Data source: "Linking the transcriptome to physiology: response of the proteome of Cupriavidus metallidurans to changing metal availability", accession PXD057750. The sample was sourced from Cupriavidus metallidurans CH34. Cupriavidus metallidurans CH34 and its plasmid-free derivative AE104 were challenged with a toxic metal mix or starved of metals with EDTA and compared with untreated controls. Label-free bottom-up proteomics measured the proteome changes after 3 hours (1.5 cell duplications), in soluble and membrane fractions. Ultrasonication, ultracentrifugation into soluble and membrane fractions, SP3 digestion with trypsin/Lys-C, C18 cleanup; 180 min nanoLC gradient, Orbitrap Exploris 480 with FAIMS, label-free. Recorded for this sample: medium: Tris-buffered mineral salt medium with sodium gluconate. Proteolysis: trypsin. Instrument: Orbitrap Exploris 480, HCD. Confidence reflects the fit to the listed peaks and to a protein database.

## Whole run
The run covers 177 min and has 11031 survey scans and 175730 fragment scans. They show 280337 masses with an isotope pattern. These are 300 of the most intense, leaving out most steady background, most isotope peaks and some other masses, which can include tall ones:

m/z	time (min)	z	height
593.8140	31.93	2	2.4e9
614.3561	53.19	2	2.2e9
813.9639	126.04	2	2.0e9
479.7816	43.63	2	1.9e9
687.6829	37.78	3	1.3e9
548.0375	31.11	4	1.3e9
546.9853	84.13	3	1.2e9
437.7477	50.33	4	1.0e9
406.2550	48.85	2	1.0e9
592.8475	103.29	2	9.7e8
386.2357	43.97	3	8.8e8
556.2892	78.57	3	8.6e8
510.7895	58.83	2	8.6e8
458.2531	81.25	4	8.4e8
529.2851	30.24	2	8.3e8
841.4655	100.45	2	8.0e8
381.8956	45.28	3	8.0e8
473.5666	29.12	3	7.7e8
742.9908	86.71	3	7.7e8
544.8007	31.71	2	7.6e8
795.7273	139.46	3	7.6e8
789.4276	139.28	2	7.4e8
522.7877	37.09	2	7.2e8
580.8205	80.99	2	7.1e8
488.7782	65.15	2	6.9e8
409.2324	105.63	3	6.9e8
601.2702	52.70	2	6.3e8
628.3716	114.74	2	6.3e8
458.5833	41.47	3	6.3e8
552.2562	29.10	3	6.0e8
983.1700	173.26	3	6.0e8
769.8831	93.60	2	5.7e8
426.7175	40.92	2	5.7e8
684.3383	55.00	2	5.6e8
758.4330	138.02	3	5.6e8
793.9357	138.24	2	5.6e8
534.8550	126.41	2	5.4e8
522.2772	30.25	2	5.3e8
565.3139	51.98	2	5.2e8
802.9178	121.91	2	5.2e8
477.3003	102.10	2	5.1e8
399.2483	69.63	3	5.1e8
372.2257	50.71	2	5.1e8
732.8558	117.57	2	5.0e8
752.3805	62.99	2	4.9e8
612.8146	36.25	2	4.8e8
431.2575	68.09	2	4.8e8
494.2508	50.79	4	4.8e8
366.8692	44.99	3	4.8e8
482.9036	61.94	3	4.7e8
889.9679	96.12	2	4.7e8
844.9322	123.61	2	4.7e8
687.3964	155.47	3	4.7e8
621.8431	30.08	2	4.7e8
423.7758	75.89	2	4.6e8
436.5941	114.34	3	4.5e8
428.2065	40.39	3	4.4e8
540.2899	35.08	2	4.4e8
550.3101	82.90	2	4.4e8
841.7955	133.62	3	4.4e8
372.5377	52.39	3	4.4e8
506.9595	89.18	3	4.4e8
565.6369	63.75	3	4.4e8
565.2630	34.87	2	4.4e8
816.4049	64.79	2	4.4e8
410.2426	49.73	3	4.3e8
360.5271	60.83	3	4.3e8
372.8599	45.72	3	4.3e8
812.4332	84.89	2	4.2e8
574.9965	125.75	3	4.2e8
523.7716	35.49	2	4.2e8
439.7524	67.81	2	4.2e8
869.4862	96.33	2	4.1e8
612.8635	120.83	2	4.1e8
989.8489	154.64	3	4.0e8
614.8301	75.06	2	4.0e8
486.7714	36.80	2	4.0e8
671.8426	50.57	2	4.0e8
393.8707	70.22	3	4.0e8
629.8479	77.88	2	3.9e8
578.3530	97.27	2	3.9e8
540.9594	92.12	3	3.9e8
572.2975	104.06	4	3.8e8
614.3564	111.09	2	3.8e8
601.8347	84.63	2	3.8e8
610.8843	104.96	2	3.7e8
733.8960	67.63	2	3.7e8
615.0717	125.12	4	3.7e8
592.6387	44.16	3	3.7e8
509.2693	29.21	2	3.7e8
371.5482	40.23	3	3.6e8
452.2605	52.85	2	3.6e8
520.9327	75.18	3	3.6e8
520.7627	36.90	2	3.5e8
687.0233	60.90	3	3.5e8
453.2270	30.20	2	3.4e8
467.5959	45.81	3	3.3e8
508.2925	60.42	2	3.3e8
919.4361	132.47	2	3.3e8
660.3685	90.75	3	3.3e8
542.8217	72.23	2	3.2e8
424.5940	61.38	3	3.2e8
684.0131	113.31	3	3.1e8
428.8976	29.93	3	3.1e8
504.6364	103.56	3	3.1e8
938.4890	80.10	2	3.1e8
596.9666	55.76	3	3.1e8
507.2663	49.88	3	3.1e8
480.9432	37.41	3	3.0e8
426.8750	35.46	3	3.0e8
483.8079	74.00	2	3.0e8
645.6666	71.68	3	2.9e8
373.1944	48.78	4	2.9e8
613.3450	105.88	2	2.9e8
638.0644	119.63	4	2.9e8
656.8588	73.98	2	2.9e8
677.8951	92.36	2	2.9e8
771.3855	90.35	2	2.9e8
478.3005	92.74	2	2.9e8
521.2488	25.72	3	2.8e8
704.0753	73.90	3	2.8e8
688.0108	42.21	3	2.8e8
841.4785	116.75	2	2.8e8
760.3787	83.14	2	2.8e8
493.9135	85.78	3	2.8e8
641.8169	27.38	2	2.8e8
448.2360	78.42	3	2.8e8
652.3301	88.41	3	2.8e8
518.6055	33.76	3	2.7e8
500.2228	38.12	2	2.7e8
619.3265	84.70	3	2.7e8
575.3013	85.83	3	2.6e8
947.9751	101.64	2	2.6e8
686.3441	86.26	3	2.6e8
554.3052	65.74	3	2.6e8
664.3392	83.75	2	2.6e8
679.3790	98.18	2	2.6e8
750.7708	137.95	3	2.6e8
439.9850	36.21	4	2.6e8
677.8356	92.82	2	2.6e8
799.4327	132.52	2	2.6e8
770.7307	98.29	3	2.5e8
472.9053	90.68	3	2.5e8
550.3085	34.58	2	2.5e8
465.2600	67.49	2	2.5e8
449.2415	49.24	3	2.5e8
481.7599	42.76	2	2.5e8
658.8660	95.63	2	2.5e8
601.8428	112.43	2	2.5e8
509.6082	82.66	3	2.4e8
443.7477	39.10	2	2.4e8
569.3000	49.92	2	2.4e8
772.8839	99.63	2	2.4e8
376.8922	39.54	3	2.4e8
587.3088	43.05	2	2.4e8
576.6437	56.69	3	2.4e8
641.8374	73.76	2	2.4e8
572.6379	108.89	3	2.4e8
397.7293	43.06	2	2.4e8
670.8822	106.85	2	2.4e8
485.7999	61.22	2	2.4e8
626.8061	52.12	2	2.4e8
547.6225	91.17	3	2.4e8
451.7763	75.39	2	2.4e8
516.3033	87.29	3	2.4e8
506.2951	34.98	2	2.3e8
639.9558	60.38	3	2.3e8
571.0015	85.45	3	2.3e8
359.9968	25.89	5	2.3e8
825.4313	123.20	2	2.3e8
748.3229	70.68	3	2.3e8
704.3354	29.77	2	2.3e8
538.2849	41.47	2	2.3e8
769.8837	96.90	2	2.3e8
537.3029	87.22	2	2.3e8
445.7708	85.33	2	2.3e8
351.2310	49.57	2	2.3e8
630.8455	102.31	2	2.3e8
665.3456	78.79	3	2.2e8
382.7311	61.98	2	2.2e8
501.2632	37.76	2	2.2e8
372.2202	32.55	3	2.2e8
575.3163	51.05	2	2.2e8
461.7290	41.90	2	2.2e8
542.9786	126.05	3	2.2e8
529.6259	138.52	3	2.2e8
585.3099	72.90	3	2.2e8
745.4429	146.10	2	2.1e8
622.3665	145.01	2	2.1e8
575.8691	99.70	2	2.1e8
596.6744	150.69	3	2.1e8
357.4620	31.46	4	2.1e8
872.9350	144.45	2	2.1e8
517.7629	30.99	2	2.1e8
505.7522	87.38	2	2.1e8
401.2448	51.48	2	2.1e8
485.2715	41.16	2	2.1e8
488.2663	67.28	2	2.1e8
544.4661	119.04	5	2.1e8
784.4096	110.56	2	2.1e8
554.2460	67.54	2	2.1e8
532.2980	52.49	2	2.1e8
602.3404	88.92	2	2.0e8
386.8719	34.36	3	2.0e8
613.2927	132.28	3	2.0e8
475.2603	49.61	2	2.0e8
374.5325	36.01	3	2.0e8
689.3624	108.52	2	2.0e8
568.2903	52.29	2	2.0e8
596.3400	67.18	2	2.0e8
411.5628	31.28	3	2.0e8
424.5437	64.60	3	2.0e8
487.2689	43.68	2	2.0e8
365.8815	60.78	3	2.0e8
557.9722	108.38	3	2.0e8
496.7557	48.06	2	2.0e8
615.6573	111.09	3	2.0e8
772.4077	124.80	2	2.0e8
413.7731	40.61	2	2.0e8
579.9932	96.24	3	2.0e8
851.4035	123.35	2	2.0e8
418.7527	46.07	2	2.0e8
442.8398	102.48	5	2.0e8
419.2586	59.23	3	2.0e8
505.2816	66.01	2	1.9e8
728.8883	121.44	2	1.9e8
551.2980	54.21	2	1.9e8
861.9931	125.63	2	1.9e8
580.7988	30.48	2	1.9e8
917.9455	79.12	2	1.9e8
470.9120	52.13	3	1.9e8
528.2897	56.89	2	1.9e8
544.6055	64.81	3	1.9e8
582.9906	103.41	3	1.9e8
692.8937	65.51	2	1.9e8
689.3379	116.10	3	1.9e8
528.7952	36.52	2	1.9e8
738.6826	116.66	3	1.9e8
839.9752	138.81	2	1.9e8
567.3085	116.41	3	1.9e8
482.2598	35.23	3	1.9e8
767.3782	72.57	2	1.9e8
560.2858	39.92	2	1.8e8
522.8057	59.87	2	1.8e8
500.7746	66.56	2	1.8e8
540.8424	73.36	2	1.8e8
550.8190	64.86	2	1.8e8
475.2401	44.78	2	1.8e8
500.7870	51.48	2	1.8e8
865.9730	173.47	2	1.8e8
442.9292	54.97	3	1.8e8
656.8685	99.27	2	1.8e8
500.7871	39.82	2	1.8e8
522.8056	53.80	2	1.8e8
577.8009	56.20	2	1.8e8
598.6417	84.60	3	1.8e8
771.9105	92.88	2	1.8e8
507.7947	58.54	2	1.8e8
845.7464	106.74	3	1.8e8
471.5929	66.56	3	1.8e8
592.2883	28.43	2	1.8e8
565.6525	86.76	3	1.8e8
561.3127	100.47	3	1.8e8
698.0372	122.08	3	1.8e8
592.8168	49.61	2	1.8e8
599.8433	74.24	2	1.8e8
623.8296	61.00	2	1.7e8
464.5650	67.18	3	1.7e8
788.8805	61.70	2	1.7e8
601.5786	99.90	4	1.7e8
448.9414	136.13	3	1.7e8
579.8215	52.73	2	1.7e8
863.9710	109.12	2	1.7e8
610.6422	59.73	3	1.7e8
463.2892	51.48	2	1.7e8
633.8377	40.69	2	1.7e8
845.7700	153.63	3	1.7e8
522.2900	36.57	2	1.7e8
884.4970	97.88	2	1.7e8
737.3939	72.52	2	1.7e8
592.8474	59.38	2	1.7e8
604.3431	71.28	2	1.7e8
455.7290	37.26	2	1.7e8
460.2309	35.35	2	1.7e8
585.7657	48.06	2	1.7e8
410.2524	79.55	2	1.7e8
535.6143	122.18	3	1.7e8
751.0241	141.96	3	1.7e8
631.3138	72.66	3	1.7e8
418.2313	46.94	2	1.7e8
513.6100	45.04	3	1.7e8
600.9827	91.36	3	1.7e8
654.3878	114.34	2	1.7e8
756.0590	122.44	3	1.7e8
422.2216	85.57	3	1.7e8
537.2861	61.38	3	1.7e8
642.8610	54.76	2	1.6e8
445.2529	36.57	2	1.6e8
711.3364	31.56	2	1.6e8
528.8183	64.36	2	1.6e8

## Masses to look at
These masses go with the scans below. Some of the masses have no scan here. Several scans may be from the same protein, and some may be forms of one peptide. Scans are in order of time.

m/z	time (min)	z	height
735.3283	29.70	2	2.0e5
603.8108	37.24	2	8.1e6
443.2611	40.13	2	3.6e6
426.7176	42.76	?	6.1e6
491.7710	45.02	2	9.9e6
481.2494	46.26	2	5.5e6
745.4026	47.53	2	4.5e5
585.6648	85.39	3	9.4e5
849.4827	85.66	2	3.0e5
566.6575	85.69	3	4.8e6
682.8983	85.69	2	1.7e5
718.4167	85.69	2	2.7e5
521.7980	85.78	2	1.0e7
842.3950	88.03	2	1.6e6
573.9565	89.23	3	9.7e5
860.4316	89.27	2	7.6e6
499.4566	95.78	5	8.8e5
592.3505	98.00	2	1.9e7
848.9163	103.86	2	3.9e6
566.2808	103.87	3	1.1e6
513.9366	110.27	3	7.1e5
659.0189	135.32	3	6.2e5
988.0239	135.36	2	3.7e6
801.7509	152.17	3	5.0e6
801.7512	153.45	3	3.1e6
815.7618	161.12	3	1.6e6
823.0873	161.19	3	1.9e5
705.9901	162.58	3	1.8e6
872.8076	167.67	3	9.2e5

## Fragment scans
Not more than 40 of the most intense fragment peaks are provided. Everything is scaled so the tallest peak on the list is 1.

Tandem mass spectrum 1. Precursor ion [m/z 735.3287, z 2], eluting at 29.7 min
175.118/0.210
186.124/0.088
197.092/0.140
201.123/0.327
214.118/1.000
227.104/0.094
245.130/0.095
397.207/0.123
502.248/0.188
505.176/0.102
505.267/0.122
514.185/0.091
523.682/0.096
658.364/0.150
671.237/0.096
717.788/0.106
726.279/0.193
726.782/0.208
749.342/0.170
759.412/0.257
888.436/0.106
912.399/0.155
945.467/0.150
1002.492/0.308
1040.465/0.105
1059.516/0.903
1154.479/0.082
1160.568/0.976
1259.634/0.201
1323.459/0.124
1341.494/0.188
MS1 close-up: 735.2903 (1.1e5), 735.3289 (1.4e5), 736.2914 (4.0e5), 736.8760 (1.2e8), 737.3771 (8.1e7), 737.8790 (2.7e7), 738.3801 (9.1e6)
Likeliest peptide: DLSNQYDETQTR
Confidence: fairly high
Competing matches: none
Peak identities: 175.118 [y1], 201.123 [a2], 505.267 [y4], 749.342 [y6], 912.399 [y7], 1040.465 [y8]

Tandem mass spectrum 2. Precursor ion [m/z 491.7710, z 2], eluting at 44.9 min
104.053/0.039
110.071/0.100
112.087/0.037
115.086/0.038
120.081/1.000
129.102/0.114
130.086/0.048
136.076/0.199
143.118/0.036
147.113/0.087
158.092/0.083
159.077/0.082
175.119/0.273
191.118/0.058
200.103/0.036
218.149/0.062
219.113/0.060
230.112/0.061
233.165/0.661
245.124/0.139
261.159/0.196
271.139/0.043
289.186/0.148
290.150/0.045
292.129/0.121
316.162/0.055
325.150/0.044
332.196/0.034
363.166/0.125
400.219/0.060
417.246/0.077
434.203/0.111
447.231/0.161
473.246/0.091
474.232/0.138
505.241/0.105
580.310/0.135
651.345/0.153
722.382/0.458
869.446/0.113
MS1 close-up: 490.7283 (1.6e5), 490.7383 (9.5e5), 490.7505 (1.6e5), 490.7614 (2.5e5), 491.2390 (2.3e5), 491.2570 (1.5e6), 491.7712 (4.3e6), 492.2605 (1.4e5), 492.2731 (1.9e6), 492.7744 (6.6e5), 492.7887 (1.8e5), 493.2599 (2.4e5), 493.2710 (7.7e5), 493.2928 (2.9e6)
Likeliest peptide: LFAAYQAAK
Confidence: high
Competing matches: none
Peak identities: 120.081 [imm(F)], 129.102 [y1-18], 130.086 [y1-17], 136.076 [imm(Y)], 147.113 [y1], 191.118 [FA-28 internal], 200.103 [QA internal], 218.149 [y2], 219.113 [FA internal], 233.165 [a2], 261.159 [b2], 271.139 [QAA internal], 289.186 [y3], 290.150 [FAA internal], 292.129 [YQ internal], 332.196 [b3], 363.166 [AYQ internal], 400.219 [y4-17], 417.246 [y4], 434.203 [AAYQ internal], 580.310 [y5], 651.345 [y6], 722.382 [y7], 869.446 [y8]

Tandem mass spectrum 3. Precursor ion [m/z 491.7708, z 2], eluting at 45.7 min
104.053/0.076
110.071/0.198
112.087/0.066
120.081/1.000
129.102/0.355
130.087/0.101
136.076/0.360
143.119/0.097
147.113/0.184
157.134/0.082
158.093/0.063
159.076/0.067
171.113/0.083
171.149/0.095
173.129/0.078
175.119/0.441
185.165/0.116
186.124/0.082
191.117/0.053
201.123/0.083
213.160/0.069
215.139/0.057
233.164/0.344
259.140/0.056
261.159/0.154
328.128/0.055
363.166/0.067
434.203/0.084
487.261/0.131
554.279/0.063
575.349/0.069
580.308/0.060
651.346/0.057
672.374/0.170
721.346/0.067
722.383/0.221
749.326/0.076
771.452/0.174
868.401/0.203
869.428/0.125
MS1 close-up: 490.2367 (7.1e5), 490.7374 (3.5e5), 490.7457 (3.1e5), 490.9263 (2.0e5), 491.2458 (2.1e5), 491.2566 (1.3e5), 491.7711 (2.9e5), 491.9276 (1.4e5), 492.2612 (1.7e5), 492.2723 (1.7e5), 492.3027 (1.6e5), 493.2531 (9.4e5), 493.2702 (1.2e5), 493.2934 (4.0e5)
Same precursor as scan 2. Recurring here: that scan's b2, y1, y5, y6 and y7.
Likeliest peptide: LFAAYQAAK
Confidence: high
Competing matches: none
Peak identities: 120.081 [imm(F)], 129.102 [y1-18], 130.087 [y1-17], 136.076 [imm(Y)], 147.113 [y1], 201.123 [y2-17], 233.164 [a2], 261.159 [b2], 363.166 [AYQ internal], 434.203 [AAYQ internal], 580.308 [y5], 651.346 [y6], 722.383 [y7]

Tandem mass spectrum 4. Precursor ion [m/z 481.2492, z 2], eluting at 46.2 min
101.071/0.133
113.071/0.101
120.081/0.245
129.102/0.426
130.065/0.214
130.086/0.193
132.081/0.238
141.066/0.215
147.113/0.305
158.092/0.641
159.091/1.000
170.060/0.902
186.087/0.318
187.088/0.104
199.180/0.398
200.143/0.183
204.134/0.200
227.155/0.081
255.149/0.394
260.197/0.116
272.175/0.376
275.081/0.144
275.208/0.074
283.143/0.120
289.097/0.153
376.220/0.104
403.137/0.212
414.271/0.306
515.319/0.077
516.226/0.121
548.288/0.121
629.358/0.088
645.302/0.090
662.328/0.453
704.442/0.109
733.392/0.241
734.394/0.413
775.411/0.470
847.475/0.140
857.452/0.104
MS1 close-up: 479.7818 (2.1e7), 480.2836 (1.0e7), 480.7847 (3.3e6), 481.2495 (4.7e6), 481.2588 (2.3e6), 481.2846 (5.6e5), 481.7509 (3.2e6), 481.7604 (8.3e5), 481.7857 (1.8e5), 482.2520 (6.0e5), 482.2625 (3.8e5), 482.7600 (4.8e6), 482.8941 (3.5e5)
Likeliest peptide: WLNC[Carbamidomethyl]QIK
Confidence: high
Competing matches: none
Peak identities: 101.071 [imm(Q)], 129.102 [y1-18], 130.086 [y1-17], 147.113 [y1], 159.091 [imm(W)], 260.197 [y2], 272.175 [a2], 403.137 [NC[Carbamidomethyl]Q internal], 516.226 [LNC[Carbamidomethyl]Q internal], 548.288 [y4], 645.302 [y5-17], 662.328 [y5], 775.411 [y6]

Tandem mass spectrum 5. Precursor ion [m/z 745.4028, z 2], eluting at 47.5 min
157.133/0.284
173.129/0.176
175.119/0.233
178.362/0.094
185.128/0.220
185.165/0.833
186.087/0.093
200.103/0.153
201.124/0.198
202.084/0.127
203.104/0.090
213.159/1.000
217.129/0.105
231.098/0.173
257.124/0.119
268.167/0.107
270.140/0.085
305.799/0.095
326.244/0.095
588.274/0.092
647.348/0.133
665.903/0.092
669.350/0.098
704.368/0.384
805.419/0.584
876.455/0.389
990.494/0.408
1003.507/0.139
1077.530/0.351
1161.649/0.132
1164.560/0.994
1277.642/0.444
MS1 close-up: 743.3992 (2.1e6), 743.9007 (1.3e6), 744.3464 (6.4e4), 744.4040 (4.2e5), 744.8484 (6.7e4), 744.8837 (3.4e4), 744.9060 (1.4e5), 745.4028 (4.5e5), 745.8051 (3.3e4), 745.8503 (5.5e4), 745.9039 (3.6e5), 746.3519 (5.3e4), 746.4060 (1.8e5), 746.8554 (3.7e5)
Likeliest peptide: LVISSNATGATNSVR
Confidence: high
Competing matches: none
Peak identities: 173.129 [IS-28 internal], 175.119 [y1], 185.165 [a2], 186.087 [NA internal], 201.124 [IS internal], 202.084 [SN internal], 213.159 [b2], 326.244 [b3], 647.348 [y6], 704.368 [y7], 805.419 [y8], 876.455 [y9], 990.494 [y10], 1077.530 [y11], 1164.560 [y12], 1277.642 [y13]

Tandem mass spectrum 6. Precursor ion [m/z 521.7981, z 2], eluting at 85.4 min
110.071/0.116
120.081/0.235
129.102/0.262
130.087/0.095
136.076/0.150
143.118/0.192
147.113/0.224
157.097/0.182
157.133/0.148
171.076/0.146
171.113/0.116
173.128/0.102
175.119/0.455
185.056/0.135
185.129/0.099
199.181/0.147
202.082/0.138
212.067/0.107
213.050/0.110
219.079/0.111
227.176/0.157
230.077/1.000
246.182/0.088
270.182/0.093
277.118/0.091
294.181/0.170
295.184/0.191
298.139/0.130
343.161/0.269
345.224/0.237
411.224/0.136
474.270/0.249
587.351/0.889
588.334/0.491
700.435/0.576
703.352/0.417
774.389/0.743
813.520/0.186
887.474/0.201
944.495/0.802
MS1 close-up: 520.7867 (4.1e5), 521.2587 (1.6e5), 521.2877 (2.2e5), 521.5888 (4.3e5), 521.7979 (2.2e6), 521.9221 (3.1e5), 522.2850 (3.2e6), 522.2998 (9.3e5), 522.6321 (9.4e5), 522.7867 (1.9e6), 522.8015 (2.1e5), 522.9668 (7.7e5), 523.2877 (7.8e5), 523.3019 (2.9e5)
Likeliest peptide: DNLILEGIR
Confidence: high
Competing matches: none
Peak identities: 143.118 [GI-28 internal], 171.113 [GI internal], 175.119 [y1], 199.181 [LI-28 internal], 202.082 [a2], 212.067 [b2-18], 213.050 [b2-17], 227.176 [LI internal], 230.077 [b2], 294.181 [y5(2+)], 343.161 [b3], 345.224 [y3], 474.270 [y4], 587.351 [y5], 700.435 [y6], 813.520 [y7]
Probably mixed in: VGLADNWLR (2+, m/z 522.28): 157.097 [b2], 270.182 [b3], 703.352 [y5], 774.389 [y6], 887.474 [y7], 944.495 [y8]

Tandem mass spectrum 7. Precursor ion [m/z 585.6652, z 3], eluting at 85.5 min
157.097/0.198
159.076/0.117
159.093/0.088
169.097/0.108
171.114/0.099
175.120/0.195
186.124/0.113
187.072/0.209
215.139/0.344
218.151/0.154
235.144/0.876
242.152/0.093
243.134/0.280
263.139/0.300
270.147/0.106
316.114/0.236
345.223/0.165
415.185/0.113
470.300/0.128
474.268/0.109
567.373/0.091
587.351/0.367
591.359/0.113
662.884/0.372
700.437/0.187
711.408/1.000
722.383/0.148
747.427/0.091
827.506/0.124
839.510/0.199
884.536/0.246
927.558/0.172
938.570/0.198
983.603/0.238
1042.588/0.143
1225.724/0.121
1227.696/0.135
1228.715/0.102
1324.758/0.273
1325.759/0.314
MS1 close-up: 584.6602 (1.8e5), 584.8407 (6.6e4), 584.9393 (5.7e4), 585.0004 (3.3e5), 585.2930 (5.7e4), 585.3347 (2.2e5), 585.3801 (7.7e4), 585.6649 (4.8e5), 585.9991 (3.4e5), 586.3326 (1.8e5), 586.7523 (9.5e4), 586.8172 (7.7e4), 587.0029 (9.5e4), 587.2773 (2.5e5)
Relative to scan 6, the neutral mass is about 712.39 Da heavier. Shared peaks include that scan's y1, y3, y4, y5 and y6.
Likeliest peptide: VYAPPK[Carbamidomethyl]DNLILEGIR
Confidence: medium
Competing matches: none
Peak identities: 159.076 [EG-28 internal], 169.097 [AP internal], 171.114 [GI internal], 175.120 [y1], 187.072 [EG internal], 215.139 [LE-28 internal], 235.144 [a2], 243.134 [LE internal], 263.139 [b2], 345.223 [y3], 474.268 [y4], 587.351 [y5], 662.884 [y11(2+)], 700.437 [y6], 711.408 [y12(2+)], 722.383 [PPK[Carbamidomethyl]DNL internal], 927.558 [y8], 1042.588 [y9], 1227.696 [y10], 1324.758 [y11], 1325.759 [y11 iso1]

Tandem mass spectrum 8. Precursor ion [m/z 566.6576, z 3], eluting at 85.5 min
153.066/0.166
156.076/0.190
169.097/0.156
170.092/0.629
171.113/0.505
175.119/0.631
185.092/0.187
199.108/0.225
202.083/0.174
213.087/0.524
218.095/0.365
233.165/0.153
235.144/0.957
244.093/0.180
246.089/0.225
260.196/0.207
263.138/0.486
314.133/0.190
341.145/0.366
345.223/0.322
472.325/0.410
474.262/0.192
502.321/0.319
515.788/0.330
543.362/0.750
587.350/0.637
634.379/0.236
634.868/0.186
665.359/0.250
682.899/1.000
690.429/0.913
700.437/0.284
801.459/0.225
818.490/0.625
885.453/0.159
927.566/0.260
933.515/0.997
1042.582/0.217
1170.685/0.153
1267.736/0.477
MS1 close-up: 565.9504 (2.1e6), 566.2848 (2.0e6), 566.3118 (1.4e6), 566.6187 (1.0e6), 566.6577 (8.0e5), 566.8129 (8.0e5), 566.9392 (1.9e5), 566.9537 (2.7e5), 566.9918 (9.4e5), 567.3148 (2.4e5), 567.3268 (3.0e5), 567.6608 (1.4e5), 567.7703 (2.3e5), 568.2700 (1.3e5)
Against scan 6, the neutral mass is about 655.37 Da heavier. Shared peaks include scan 6's y1, y3, y4, y5 and y6. Moved by the same mass: that scan's b2 to 885.453 (b8 here).
Likeliest peptide: VYAPPKDNLILEGIR
Confidence: high
Competing matches: none
Peak identities: 175.119 [y1], 235.144 [a2], 263.138 [b2], 345.223 [y3], 474.262 [y4], 587.350 [y5], 634.379 [y11(2+)], 665.359 [PPKDNL internal], 682.899 [y12(2+)], 700.437 [y6], 885.453 [b8], 927.566 [y8], 1042.582 [y9], 1170.685 [y10], 1267.736 [y11]

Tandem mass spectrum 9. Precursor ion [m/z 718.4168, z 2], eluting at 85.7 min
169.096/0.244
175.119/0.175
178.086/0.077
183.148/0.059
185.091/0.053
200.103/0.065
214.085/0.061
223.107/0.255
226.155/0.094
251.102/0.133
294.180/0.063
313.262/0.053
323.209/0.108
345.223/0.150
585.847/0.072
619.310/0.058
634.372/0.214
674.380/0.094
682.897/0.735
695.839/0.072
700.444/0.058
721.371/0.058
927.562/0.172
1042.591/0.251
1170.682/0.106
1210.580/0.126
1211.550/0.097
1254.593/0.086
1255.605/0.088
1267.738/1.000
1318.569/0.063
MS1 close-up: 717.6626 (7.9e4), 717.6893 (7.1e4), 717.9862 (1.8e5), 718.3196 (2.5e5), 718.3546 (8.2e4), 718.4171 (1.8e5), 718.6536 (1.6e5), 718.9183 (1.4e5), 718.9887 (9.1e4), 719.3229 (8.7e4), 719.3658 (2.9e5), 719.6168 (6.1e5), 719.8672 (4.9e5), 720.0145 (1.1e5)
Against scan 8, this peptide measures about 262.13 Da lighter. The two peak together, so the shorter may have broken off the longer in the ion source. Recurring here: scan 8's y1, y3, y8, y9, y10, y11, y11(2+) and y12(2+).
Likeliest peptide: APPKDNLILEGIR
Confidence: high
Competing matches: none
Peak identities: 169.096 [b2], 175.119 [y1], 226.155 [PK internal], 323.209 [PPK internal], 345.223 [y3], 585.847 [y10(2+)], 634.372 [y11(2+)], 674.380 [y12-17(2+)], 682.897 [y12(2+)], 927.562 [y8], 1042.591 [y9], 1170.682 [y10], 1267.738 [y11]

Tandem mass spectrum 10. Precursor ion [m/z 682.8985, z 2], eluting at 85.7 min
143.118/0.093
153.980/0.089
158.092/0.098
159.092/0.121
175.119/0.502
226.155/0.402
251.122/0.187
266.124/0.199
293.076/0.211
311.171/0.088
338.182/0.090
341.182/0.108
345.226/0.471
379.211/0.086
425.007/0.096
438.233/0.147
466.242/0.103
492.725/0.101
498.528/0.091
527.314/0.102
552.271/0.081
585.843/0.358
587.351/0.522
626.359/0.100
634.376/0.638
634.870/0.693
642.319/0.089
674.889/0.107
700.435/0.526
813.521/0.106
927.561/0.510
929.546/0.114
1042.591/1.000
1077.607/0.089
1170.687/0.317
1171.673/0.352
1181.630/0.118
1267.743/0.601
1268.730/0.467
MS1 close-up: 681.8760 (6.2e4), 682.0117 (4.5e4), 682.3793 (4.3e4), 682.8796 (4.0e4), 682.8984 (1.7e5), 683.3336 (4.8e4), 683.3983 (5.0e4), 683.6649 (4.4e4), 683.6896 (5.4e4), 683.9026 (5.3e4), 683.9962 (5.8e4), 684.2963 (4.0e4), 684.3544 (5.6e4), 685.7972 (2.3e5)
Relative to scan 9, the neutral mass is about 71.04 Da lighter. The two peak together, so the shorter may have broken off the longer in the ion source. Recurring here: scan 9's y1, y3, y8, y9, y10, y10(2+), y11 and y11(2+).
Likeliest peptide: PPKDNLILEGIR
Confidence: high
Competing matches: none
Peak identities: 158.092 [y1-17], 175.119 [y1], 226.155 [PK internal], 341.182 [PKD internal], 345.226 [y3], 438.233 [b4], 552.271 [b5], 585.843 [y10(2+)], 587.351 [y5], 634.376 [y11(2+)], 700.435 [y6], 813.521 [y7], 927.561 [y8], 1042.591 [y9], 1077.607 [b10], 1170.687 [y10], 1267.743 [y11]

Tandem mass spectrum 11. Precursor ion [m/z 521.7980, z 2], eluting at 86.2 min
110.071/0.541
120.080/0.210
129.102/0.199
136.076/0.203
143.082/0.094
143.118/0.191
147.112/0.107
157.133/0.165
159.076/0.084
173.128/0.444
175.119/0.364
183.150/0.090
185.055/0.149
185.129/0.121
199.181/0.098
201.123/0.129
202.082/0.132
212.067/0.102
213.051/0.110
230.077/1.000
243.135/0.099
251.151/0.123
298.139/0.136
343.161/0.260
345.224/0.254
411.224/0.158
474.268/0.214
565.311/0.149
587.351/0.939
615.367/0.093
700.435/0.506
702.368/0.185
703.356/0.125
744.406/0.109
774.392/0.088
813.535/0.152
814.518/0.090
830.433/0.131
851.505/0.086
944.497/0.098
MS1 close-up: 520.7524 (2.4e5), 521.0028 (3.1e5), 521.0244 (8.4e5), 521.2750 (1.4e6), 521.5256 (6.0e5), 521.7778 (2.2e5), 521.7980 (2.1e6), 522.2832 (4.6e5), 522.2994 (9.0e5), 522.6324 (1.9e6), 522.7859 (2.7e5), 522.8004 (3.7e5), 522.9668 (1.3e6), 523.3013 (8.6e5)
Same precursor as scan 6. Shared peaks include that scan's b2, b3, y1, y3, y4, y5 and y6.
Likeliest peptide: DNLILEGIR
Confidence: high
Competing matches: none
Peak identities: 175.119 [y1], 202.082 [a2], 212.067 [b2-18], 213.051 [b2-17], 230.077 [b2], 243.135 [LE internal], 343.161 [b3], 345.224 [y3], 474.268 [y4], 587.351 [y5], 700.435 [y6]

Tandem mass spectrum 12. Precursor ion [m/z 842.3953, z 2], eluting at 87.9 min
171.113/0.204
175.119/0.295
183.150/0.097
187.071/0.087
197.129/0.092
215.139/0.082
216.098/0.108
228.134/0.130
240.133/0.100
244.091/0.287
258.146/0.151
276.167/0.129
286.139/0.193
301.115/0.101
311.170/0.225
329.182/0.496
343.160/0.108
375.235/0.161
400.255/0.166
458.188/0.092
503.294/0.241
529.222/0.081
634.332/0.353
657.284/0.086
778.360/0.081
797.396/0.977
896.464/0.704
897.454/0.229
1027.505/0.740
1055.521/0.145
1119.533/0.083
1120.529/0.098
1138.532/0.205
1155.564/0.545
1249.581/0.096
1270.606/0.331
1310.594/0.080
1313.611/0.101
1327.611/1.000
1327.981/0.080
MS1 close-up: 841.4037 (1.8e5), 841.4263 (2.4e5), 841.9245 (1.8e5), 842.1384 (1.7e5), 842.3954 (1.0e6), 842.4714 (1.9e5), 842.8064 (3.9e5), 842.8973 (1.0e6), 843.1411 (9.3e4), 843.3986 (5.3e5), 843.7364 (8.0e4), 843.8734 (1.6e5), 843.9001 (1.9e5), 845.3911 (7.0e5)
Likeliest peptide: AN[Deamidated]GLGDQMVYMQVTR
Confidence: high
Competing matches: none
Peak identities: 171.113 [GL internal], 175.119 [y1], 187.071 [b2], 216.098 [a3], 228.134 [QV internal], 244.091 [b3], 276.167 [y2], 286.139 [N[Deamidated]GL internal], 301.115 [GDQ internal], 311.170 [QVT-18 internal], 329.182 [QVT internal], 343.160 [N[Deamidated]GLG internal], 375.235 [y3], 503.294 [y4], 529.222 [b6], 634.332 [y5], 657.284 [b7], 797.396 [y6], 896.464 [y7], 1027.505 [y8], 1138.532 [y9-17], 1155.564 [y9], 1310.594 [y11-17], 1327.611 [y11]

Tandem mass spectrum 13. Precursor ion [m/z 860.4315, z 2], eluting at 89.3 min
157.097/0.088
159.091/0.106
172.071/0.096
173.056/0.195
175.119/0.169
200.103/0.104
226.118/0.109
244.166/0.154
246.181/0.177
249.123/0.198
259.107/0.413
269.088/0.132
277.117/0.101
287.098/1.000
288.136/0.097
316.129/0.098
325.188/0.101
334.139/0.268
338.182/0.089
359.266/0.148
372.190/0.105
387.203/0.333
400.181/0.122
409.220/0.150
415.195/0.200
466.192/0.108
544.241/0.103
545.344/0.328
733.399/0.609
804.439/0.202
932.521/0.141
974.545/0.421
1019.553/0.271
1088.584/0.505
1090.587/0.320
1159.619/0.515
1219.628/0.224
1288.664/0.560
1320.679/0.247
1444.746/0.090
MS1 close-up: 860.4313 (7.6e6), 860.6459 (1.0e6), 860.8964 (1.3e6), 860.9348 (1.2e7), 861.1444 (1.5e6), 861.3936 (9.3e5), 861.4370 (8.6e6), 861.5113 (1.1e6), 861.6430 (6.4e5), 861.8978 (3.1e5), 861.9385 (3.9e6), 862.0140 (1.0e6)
Likeliest peptide: DGNLTEASSSNVWLVK
Confidence: high
Competing matches: none
Peak identities: 159.091 [imm(W)], 172.071 [GN internal], 173.056 [b2], 246.181 [y2], 269.088 [b3-18], 287.098 [b3], 359.266 [y3], 372.190 [a4], 400.181 [b4], 545.344 [y4], 932.521 [y8], 1019.553 [y9], 1090.587 [y10], 1219.628 [y11], 1320.679 [y12]

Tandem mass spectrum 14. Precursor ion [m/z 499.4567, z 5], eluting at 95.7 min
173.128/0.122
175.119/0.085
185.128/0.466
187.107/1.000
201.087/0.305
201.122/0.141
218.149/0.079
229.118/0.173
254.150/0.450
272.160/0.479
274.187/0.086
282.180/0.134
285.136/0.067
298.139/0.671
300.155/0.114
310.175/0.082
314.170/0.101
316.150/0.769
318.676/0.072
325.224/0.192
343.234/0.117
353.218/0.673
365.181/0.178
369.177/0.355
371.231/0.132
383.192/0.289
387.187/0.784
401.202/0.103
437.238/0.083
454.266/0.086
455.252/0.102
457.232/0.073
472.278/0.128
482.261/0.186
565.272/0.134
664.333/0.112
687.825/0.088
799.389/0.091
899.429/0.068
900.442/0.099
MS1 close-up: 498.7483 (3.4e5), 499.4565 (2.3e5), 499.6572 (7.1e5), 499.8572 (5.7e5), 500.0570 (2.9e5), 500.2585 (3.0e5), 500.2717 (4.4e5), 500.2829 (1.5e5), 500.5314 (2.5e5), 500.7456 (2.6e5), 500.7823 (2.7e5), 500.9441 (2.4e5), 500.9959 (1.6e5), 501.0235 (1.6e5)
Likeliest peptide: LGHADAVLAASIFHYGEHTVGEAK
Confidence: low
Competing matches: none
Peak identities: 201.122 [y2-17], 218.149 [y2], 387.187 [y4-17], 565.272 [b6], 664.333 [b7], 687.825 [y12(2+)]

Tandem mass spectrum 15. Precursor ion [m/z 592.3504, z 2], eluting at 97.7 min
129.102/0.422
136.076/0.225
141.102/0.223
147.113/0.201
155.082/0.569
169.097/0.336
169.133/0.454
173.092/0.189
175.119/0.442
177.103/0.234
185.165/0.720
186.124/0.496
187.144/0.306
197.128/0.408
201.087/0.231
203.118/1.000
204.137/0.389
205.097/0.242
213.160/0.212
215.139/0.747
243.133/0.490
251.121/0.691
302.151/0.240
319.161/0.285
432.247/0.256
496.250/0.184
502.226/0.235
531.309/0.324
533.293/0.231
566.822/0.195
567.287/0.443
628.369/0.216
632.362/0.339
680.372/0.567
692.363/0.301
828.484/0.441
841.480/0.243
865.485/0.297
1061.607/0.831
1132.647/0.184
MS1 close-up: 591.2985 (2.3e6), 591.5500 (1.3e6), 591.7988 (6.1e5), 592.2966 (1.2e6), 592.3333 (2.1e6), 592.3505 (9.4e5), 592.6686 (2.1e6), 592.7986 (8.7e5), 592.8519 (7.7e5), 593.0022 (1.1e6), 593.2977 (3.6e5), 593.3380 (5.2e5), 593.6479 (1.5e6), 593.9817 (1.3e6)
Likeliest peptide: ELLPVVTIDGK
Confidence: high
Competing matches: none
Peak identities: 129.102 [y1-18], 147.113 [y1], 186.124 [y2-18], 204.137 [y2], 215.139 [a2], 243.133 [b2], 319.161 [y3], 432.247 [y4], 533.293 [y5], 632.362 [y6], 828.484 [y8]

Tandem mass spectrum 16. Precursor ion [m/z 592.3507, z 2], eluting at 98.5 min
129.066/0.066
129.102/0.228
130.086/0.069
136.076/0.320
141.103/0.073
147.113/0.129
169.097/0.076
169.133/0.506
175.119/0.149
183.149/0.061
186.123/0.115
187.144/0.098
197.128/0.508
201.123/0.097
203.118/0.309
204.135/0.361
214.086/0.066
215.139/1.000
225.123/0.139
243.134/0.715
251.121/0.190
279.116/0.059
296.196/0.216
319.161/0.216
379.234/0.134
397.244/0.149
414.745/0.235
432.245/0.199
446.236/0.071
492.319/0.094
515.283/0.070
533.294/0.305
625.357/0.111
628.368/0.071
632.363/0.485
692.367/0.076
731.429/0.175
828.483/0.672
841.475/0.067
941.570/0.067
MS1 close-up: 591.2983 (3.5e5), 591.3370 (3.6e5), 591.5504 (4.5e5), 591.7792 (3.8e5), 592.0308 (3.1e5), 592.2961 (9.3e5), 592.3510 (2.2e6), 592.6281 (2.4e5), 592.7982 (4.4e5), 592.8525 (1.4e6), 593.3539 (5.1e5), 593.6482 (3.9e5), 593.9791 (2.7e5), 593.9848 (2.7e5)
Same precursor as scan 15. Shared peaks include that scan's b2, y1, y2, y3, y4, y5, y6 and y8.
Likeliest peptide: ELLPVVTIDGK
Confidence: high
Competing matches: none
Peak identities: 129.102 [y1-18], 130.086 [y1-17], 147.113 [y1], 169.133 [PV-28 internal], 186.123 [y2-18], 197.128 [PV internal], 201.123 [VT internal], 204.135 [y2], 215.139 [a2], 225.123 [b2-18], 243.134 [b2], 296.196 [PVV internal], 319.161 [y3], 397.244 [PVVT internal], 414.745 [y8(2+)], 432.245 [y4], 515.283 [y5-18], 533.294 [y5], 625.357 [PVVTID internal], 632.363 [y6], 731.429 [y7], 828.483 [y8], 941.570 [y9]

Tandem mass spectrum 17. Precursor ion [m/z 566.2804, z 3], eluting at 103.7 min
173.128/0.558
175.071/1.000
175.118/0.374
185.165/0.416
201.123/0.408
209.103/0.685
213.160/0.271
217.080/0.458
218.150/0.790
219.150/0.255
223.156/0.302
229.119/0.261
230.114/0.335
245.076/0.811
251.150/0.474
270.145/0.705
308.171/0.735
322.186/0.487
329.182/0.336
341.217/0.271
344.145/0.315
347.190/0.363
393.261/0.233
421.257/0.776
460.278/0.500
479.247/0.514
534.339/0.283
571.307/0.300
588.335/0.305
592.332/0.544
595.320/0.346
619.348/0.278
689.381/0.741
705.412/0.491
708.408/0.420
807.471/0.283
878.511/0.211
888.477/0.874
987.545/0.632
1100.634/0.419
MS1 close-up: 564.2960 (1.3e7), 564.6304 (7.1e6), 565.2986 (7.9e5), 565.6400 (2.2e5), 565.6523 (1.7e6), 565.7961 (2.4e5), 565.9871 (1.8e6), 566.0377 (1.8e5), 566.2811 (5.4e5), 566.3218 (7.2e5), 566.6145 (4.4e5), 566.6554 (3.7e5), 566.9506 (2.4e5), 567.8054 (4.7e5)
Likeliest peptide: DEVFSADEVLLSSASK
Confidence: fairly high
Competing matches: none
Peak identities: 217.080 [a2], 245.076 [b2], 344.145 [b3], 479.247 [y5], 592.332 [y6], 705.412 [y7]
Probably mixed in: SSLVAHLVAQTQLEAK (3+, m/z 565.65): 175.071 [b2], 218.150 [y2], 460.278 [y4], 588.335 [y5], 595.320 [b6], 689.381 [y6], 708.408 [b7], 807.471 [b8], 878.511 [b9], 888.477 [y8], 987.545 [y9], 1100.634 [y10]

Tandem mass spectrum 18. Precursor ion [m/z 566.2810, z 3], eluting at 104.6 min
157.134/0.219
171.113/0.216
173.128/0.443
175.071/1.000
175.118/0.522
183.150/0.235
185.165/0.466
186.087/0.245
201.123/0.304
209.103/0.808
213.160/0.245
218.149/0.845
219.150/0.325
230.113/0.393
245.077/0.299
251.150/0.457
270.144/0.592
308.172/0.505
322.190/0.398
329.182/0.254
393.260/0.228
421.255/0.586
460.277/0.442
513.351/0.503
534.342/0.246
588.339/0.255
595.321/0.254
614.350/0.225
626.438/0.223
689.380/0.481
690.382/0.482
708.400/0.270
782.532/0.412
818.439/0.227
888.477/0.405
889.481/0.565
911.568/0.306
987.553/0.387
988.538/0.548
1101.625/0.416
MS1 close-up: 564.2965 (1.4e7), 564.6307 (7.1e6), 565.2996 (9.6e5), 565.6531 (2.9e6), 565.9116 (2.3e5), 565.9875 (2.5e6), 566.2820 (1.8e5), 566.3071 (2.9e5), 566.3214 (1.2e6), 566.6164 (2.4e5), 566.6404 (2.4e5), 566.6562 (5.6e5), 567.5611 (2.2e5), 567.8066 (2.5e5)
Likeliest peptide: DEVFSADEVLLSSASK
Confidence: low
Competing matches: none
Peak identities: 245.077 [b2]
Probably mixed in: SSLVAHLVAQTQLEAK (3+, m/z 565.65): 175.071 [b2], 218.149 [y2], 460.277 [y4], 588.339 [y5], 595.321 [b6], 689.380 [y6], 708.400 [b7], 888.477 [y8], 987.553 [y9]

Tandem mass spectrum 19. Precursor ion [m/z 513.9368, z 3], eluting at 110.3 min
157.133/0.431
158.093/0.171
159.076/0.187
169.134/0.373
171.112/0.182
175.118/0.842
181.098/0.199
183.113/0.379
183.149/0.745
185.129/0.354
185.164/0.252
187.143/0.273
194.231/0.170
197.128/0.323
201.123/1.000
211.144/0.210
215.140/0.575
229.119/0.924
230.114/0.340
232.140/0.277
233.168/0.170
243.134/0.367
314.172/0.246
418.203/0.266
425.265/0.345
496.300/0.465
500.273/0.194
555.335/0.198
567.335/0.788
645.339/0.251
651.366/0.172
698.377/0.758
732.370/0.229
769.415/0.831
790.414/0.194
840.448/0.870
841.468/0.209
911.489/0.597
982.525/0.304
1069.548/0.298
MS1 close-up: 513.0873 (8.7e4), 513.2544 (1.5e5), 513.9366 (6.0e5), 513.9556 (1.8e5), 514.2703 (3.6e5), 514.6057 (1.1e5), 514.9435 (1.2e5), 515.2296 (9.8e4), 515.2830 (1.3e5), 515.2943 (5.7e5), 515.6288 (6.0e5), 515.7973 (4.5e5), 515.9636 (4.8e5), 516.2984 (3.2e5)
Likeliest peptide: LDLESAAAAMAALHR
Confidence: high
Competing matches: none
Peak identities: 157.133 [AL-28 internal], 158.093 [y1-17], 159.076 [SA internal], 175.118 [y1], 185.129 [AL internal], 201.123 [a2], 215.140 [LE-28 internal], 229.119 [b2], 230.114 [SAA internal], 243.134 [LE internal], 425.265 [y3], 496.300 [y4], 567.335 [y5], 698.377 [y6], 769.415 [y7], 840.448 [y8], 911.489 [y9], 982.525 [y10], 1069.548 [y11]

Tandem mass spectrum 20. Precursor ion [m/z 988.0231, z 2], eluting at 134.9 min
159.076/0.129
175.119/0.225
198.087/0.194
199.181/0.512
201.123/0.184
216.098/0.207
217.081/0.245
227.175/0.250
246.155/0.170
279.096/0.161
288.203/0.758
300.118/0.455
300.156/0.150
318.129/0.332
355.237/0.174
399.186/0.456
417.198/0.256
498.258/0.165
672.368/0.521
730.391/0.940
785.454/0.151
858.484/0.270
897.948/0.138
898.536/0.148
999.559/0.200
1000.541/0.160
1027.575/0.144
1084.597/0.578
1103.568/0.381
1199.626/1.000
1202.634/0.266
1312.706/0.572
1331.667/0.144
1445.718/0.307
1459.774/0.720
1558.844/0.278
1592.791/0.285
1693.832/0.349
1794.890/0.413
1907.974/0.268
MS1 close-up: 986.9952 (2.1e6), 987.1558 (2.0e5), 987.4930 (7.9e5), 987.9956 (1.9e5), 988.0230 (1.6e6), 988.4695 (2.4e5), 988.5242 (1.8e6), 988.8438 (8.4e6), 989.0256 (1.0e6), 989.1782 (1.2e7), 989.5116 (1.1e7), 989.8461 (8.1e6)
Likeliest peptide: SETVVFLN[Deamidated]GELLPLSEAR
Confidence: high
Competing matches: none
Peak identities: 175.119 [y1], 199.181 [LL-28 internal], 201.123 [TV internal], 217.081 [b2], 227.175 [LL internal], 246.155 [y2], 300.118 [b3-18], 300.156 [GEL internal], 318.129 [b3], 399.186 [b4-18], 417.198 [b4], 498.258 [b5-18], 672.368 [y6], 730.391 [y13(2+)], 785.454 [y7], 898.536 [y8], 1027.575 [y9], 1084.597 [y10], 1199.626 [y11], 1312.706 [y12], 1459.774 [y13], 1558.844 [y14]

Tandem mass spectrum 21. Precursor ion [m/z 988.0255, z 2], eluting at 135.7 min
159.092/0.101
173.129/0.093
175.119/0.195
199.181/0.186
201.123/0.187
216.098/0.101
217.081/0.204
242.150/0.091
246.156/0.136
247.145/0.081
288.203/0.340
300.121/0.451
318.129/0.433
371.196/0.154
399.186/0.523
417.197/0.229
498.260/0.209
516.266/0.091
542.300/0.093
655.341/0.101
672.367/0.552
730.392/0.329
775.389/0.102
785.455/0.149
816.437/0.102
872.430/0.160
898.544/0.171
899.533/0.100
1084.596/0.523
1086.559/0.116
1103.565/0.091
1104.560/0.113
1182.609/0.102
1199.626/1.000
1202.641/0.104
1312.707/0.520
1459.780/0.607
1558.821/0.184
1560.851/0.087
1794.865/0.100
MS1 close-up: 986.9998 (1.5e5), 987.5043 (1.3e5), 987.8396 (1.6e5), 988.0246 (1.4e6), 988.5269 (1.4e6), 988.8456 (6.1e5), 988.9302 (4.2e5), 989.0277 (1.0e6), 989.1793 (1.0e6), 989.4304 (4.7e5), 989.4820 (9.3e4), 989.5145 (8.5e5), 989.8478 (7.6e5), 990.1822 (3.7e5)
Same precursor as scan 20. Shared peaks include scan 20's y2, y6, y7, y10, y11, y12, y13 and y13(2+).
Likeliest peptide: SETVVFLN[Deamidated]GELLPLSEAR
Confidence: high
Competing matches: none
Peak identities: 173.129 [TV-28 internal], 175.119 [y1], 201.123 [TV internal], 217.081 [b2], 246.156 [y2], 247.145 [VF internal], 300.121 [b3-18], 318.129 [b3], 399.186 [b4-18], 417.197 [b4], 498.260 [b5-18], 516.266 [b5], 655.341 [y6-17], 672.367 [y6], 730.392 [y13(2+)], 785.455 [y7], 1084.596 [y10], 1182.609 [y11-17], 1199.626 [y11], 1312.707 [y12], 1459.780 [y13]

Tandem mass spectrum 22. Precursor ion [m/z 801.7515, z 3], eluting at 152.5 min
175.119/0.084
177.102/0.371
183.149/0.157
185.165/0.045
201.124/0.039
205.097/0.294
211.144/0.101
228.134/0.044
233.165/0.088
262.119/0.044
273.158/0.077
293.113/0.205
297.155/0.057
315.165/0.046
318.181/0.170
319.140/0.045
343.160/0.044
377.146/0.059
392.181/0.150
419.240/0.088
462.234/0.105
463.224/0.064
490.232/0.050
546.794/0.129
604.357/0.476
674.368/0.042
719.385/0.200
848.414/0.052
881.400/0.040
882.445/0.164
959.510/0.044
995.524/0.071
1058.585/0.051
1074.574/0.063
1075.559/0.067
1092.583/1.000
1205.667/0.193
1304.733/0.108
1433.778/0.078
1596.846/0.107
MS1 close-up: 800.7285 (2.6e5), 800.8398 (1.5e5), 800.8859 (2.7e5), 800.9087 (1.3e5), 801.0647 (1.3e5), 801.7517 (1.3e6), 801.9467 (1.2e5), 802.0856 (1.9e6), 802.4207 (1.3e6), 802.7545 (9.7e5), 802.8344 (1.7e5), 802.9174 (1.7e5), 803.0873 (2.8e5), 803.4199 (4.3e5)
Likeliest peptide: GFIFGDGIYEVIPLYN[Deamidated]GKPFR
Confidence: high
Competing matches: none
Peak identities: 175.119 [y1], 177.102 [a2], 183.149 [IP-28 internal], 205.097 [b2], 211.144 [IP internal], 293.113 [YE internal], 318.181 [b3], 343.160 [GDGI internal], 377.146 [FGDG internal], 392.181 [YEV internal], 419.240 [y3], 546.794 [y9(2+)], 604.357 [y5], 719.385 [y6], 882.445 [y7], 995.524 [y8], 1075.559 [y9-17], 1092.583 [y9], 1205.667 [y10], 1304.733 [y11], 1433.778 [y12], 1596.846 [y13]

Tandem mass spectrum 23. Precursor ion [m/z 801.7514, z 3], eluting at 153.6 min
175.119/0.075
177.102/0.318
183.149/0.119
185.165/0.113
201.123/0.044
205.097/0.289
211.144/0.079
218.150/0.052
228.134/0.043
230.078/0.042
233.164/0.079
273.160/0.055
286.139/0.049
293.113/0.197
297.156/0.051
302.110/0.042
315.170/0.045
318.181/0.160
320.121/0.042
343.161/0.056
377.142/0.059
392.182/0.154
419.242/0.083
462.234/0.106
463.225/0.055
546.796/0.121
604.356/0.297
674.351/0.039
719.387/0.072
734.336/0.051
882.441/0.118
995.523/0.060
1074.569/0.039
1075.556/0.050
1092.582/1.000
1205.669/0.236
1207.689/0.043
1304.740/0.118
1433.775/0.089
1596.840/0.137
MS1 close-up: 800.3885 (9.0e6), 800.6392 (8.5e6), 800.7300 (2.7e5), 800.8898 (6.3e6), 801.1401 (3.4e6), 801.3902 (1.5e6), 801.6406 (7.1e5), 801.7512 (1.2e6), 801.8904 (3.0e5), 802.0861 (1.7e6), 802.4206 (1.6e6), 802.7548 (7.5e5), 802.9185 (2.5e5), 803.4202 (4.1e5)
Same precursor as scan 22. Recurring here: scan 22's y7, y8, y9, y9(2+), y10, y11, y12 and y13.
Likeliest peptide: GFIFGDGIYEVIPLYN[Deamidated]GKPFR
Confidence: high
Competing matches: none
Peak identities: 175.119 [y1], 177.102 [a2], 183.149 [IP-28 internal], 205.097 [b2], 211.144 [IP internal], 230.078 [GDG internal], 286.139 [DGI internal], 293.113 [YE internal], 318.181 [b3], 320.121 [FGD internal], 343.161 [GDGI internal], 377.142 [FGDG internal], 392.182 [YEV internal], 419.242 [y3], 546.796 [y9(2+)], 604.356 [y5], 674.351 [PLYN[Deamidated]GK internal], 719.387 [y6], 882.441 [y7], 995.523 [y8], 1075.556 [y9-17], 1092.582 [y9], 1205.669 [y10], 1304.740 [y11], 1433.775 [y12], 1596.840 [y13]

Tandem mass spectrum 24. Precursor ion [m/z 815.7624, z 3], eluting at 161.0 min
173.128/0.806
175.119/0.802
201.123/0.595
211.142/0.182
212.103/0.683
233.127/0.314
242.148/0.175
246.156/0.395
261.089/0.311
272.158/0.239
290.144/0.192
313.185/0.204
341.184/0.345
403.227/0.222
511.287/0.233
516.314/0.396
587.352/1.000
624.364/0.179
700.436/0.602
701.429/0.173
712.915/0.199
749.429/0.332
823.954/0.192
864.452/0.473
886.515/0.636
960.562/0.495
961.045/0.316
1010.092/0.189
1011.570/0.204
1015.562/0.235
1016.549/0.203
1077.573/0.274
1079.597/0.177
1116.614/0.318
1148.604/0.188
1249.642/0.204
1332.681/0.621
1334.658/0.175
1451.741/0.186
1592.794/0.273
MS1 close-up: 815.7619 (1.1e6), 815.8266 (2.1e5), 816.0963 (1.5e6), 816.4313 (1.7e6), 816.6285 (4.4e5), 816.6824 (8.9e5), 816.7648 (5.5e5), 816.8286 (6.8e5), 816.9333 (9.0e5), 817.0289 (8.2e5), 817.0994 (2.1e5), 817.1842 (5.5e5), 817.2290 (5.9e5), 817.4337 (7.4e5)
Likeliest peptide: SLASIGIPNPYSETEWLALIDR
Confidence: high
Competing matches: none
Peak identities: 173.128 [a2], 175.119 [y1], 201.123 [b2], 211.142 [IP internal], 212.103 [PN internal], 272.158 [b3], 290.144 [y2], 341.184 [b4-18], 403.227 [y3], 511.287 [b6-18], 516.314 [y4], 587.352 [y5], 700.436 [y6], 886.515 [y7], 1015.562 [y8], 1116.614 [y9], 1332.681 [y11], 1592.794 [y13]
Probably mixed in: VAAETLC[Carbamidomethyl]NTGLVVLAGEITTTANVDYIQVAR (4+, m/z 816.43): 242.148 [b3], 246.156 [y2], 749.429 [y6], 864.452 [y7], 1077.573 [y9], 1148.604 [y10], 1451.741 [y13]

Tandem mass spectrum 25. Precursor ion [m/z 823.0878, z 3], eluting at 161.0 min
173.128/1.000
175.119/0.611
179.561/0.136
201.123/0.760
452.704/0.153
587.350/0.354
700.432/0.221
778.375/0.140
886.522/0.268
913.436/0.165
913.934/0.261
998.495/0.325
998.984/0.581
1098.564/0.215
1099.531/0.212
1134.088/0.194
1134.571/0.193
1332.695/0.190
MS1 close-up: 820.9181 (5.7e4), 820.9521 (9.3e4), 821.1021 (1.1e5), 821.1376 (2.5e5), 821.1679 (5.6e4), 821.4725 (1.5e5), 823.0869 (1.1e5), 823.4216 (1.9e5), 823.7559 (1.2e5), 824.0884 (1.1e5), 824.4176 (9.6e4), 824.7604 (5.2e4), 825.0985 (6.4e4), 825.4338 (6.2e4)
Likeliest peptide: SLASIGIPNPYSETEWLALIDR, carrying a sodium ion in place of a proton (+21.982 Da) at an undetermined site
Confidence: low
Competing matches: none
Peak identities: 173.128 [a2], 175.119 [y1], 201.123 [b2], 587.350 [y5], 700.432 [y6], 886.522 [y7], 913.436 [y15(2+)], 913.934 [y15(2+) iso1], 998.495 [y17(2+)], 1098.564 [y19(2+)], 1134.088 [y20(2+)]

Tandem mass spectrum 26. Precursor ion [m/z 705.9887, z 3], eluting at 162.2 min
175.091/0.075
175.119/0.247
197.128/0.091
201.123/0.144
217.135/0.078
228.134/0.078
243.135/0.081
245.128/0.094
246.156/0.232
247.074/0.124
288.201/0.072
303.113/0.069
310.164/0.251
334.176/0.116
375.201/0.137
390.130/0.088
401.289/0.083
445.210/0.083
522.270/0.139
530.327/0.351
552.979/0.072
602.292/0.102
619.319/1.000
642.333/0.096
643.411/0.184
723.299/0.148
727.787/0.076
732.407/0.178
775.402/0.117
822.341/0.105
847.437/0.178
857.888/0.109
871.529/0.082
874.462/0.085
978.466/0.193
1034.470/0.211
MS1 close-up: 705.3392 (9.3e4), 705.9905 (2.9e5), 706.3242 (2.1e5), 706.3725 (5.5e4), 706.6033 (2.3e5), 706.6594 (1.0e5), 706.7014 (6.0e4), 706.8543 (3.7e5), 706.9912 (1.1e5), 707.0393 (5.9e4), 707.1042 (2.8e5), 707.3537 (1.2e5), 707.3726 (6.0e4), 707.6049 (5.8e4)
Likeliest peptide: YGLMEELC[Carbamidomethyl]AAMDIPFEAR
Confidence: high
Competing matches: none
Peak identities: 175.119 [y1], 217.135 [PF-28 internal], 243.135 [EL internal], 245.128 [PF internal], 246.156 [y2], 247.074 [MD internal], 303.113 [C[Carbamidomethyl]AA internal], 310.164 [y5(2+)], 334.176 [b3], 375.201 [y3], 390.130 [MEE internal], 445.210 [PFEA internal], 522.270 [y4], 602.292 [y5-17], 619.319 [y5], 723.299 [b6], 732.407 [y6], 847.437 [y7], 978.466 [y8]

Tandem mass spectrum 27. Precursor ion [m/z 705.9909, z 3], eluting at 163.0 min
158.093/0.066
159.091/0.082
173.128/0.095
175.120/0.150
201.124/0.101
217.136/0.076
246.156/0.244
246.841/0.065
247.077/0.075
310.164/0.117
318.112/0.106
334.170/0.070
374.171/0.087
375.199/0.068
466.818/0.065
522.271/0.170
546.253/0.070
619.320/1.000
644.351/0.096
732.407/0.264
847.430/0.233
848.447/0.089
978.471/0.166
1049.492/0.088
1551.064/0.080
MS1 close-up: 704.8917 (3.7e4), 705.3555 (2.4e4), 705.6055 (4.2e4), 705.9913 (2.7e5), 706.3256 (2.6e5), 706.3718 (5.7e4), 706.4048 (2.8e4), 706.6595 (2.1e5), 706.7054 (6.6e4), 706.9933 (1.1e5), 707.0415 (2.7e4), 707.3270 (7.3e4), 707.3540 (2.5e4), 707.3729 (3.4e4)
Same precursor as scan 26. Recurring here: scan 26's y2, y3, y4, y5, y5(2+), y6, y7 and y8.
Likeliest peptide: YGLMEELC[Carbamidomethyl]AAMDIPFEAR
Confidence: high
Competing matches: none
Peak identities: 158.093 [y1-17], 175.120 [y1], 246.156 [y2], 310.164 [y5(2+)], 318.112 [AMD internal], 334.170 [b3], 374.171 [PFE internal], 375.199 [y3], 522.271 [y4], 619.320 [y5], 732.407 [y6], 847.430 [y7], 978.471 [y8], 1049.492 [y9]

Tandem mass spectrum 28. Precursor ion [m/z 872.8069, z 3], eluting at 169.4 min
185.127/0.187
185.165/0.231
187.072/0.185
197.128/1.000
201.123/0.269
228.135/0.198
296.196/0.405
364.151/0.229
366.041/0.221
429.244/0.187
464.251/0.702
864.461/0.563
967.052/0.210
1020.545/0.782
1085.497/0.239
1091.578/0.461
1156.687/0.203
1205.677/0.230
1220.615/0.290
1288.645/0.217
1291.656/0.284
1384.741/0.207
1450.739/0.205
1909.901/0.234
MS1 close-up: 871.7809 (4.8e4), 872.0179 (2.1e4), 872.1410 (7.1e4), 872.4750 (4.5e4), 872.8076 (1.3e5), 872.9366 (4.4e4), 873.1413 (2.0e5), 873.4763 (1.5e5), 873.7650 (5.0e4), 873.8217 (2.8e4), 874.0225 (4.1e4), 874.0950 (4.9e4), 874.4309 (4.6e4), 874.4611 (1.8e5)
Likeliest peptide: STSLLGNVLAAQVAAEAGVTEAIQFR
Confidence: low
Competing matches: none
Peak identities: 228.135 [AGV internal], 864.461 [y7], 1020.545 [y9], 1091.578 [y10], 1220.615 [y11], 1291.656 [y12]

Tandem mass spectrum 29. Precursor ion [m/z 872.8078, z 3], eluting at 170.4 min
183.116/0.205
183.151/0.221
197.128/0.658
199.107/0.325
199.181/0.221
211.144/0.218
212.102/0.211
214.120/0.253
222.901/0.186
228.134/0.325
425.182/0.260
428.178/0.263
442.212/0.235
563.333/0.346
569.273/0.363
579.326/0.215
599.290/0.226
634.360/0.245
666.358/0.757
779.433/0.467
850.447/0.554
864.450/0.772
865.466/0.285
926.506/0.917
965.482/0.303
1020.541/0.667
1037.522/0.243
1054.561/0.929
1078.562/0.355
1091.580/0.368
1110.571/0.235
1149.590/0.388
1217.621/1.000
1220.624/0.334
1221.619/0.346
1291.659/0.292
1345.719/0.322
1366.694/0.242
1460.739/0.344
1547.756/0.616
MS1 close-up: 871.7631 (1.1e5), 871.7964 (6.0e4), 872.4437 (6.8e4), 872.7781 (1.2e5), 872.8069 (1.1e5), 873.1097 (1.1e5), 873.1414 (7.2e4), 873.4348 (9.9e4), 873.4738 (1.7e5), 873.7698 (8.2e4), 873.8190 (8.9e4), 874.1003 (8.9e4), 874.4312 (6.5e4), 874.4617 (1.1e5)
Likeliest peptide: STSLLGNVLAAQVAAEAGVTEAIQFR
Confidence: fairly high
Competing matches: none
Peak identities: 563.333 [y4], 634.360 [y5], 864.450 [y7], 1020.541 [y9], 1091.580 [y10], 1220.624 [y11], 1221.619 [y11 iso1], 1291.659 [y12]

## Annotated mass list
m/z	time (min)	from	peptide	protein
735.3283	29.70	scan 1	DLSNQYDETQTR	fliD2
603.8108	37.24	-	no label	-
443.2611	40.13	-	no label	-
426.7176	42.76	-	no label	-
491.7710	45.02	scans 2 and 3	LFAAYQAAK	dat
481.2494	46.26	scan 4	WLNC[Carbamidomethyl]QIK	dat
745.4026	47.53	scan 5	LVISSNATGATNSVR	fliD2
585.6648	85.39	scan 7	VYAPPK[Carbamidomethyl]DNLILEGIR (uncertain)	dat, if the peptide is right
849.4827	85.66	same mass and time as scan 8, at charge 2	VYAPPKDNLILEGIR	dat
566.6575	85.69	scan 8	VYAPPKDNLILEGIR	dat
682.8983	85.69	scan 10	PPKDNLILEGIR	dat
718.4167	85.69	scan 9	APPKDNLILEGIR	dat
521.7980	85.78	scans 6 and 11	DNLILEGIR	dat
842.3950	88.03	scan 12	AN[Deamidated]GLGDQMVYMQVTR	dat
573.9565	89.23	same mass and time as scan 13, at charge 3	DGNLTEASSSNVWLVK	dat
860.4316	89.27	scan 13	DGNLTEASSSNVWLVK	dat
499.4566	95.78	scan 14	LGHADAVLAASIFHYGEHTVGEAK (uncertain)	hisF, if the peptide is right
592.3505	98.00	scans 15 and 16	ELLPVVTIDGK	dat
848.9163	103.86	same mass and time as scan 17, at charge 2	DEVFSADEVLLSSASK	dat
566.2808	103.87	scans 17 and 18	DEVFSADEVLLSSASK	dat
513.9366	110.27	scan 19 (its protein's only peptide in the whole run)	LDLESAAAAMAALHR	Transcriptional regulator, GntR-family (Q1LMF8) (rests on one peptide)
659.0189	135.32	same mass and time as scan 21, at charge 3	SETVVFLN[Deamidated]GELLPLSEAR	dat
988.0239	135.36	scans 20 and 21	SETVVFLN[Deamidated]GELLPLSEAR	dat
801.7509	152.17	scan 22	GFIFGDGIYEVIPLYN[Deamidated]GKPFR	dat
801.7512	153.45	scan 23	GFIFGDGIYEVIPLYN[Deamidated]GKPFR	dat
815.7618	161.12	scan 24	SLASIGIPNPYSETEWLALIDR	dat
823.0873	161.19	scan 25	SLASIGIPNPYSETEWLALIDR, carrying a sodium ion in place of a proton (+21.982 Da) at an undetermined site (only a guess)	dat, if the peptide is right
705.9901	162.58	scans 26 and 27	YGLMEELC[Carbamidomethyl]AAMDIPFEAR	dat
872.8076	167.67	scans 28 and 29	STSLLGNVLAAQVAAEAGVTEAIQFR	dat

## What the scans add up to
- Scans 1 and 5: 2 peptides of Flagellar hook-associated protein 2 (fliD2, Q1LCL3). These scans cover residues 204-218 and 435-446 of its 490 residues.
- Scans 2, 3, 4, 6, 8, 9, 10, 11, 12, 13, 15, 16, 17, 20, 21, 22, 23, 24, 26, 27 and 29: 15 peptides of D-amino-acid transaminase, aminotransferase class IV ( D-alanine transaminase) (dat, Q1LL48). These scans cover residues 2-19, 26-46, 57-78, 82-96, 142-190, 194-226, 231-257 and 271-279 of its 282 residues. Scans 7, 18, 25 and 28 may belong here too.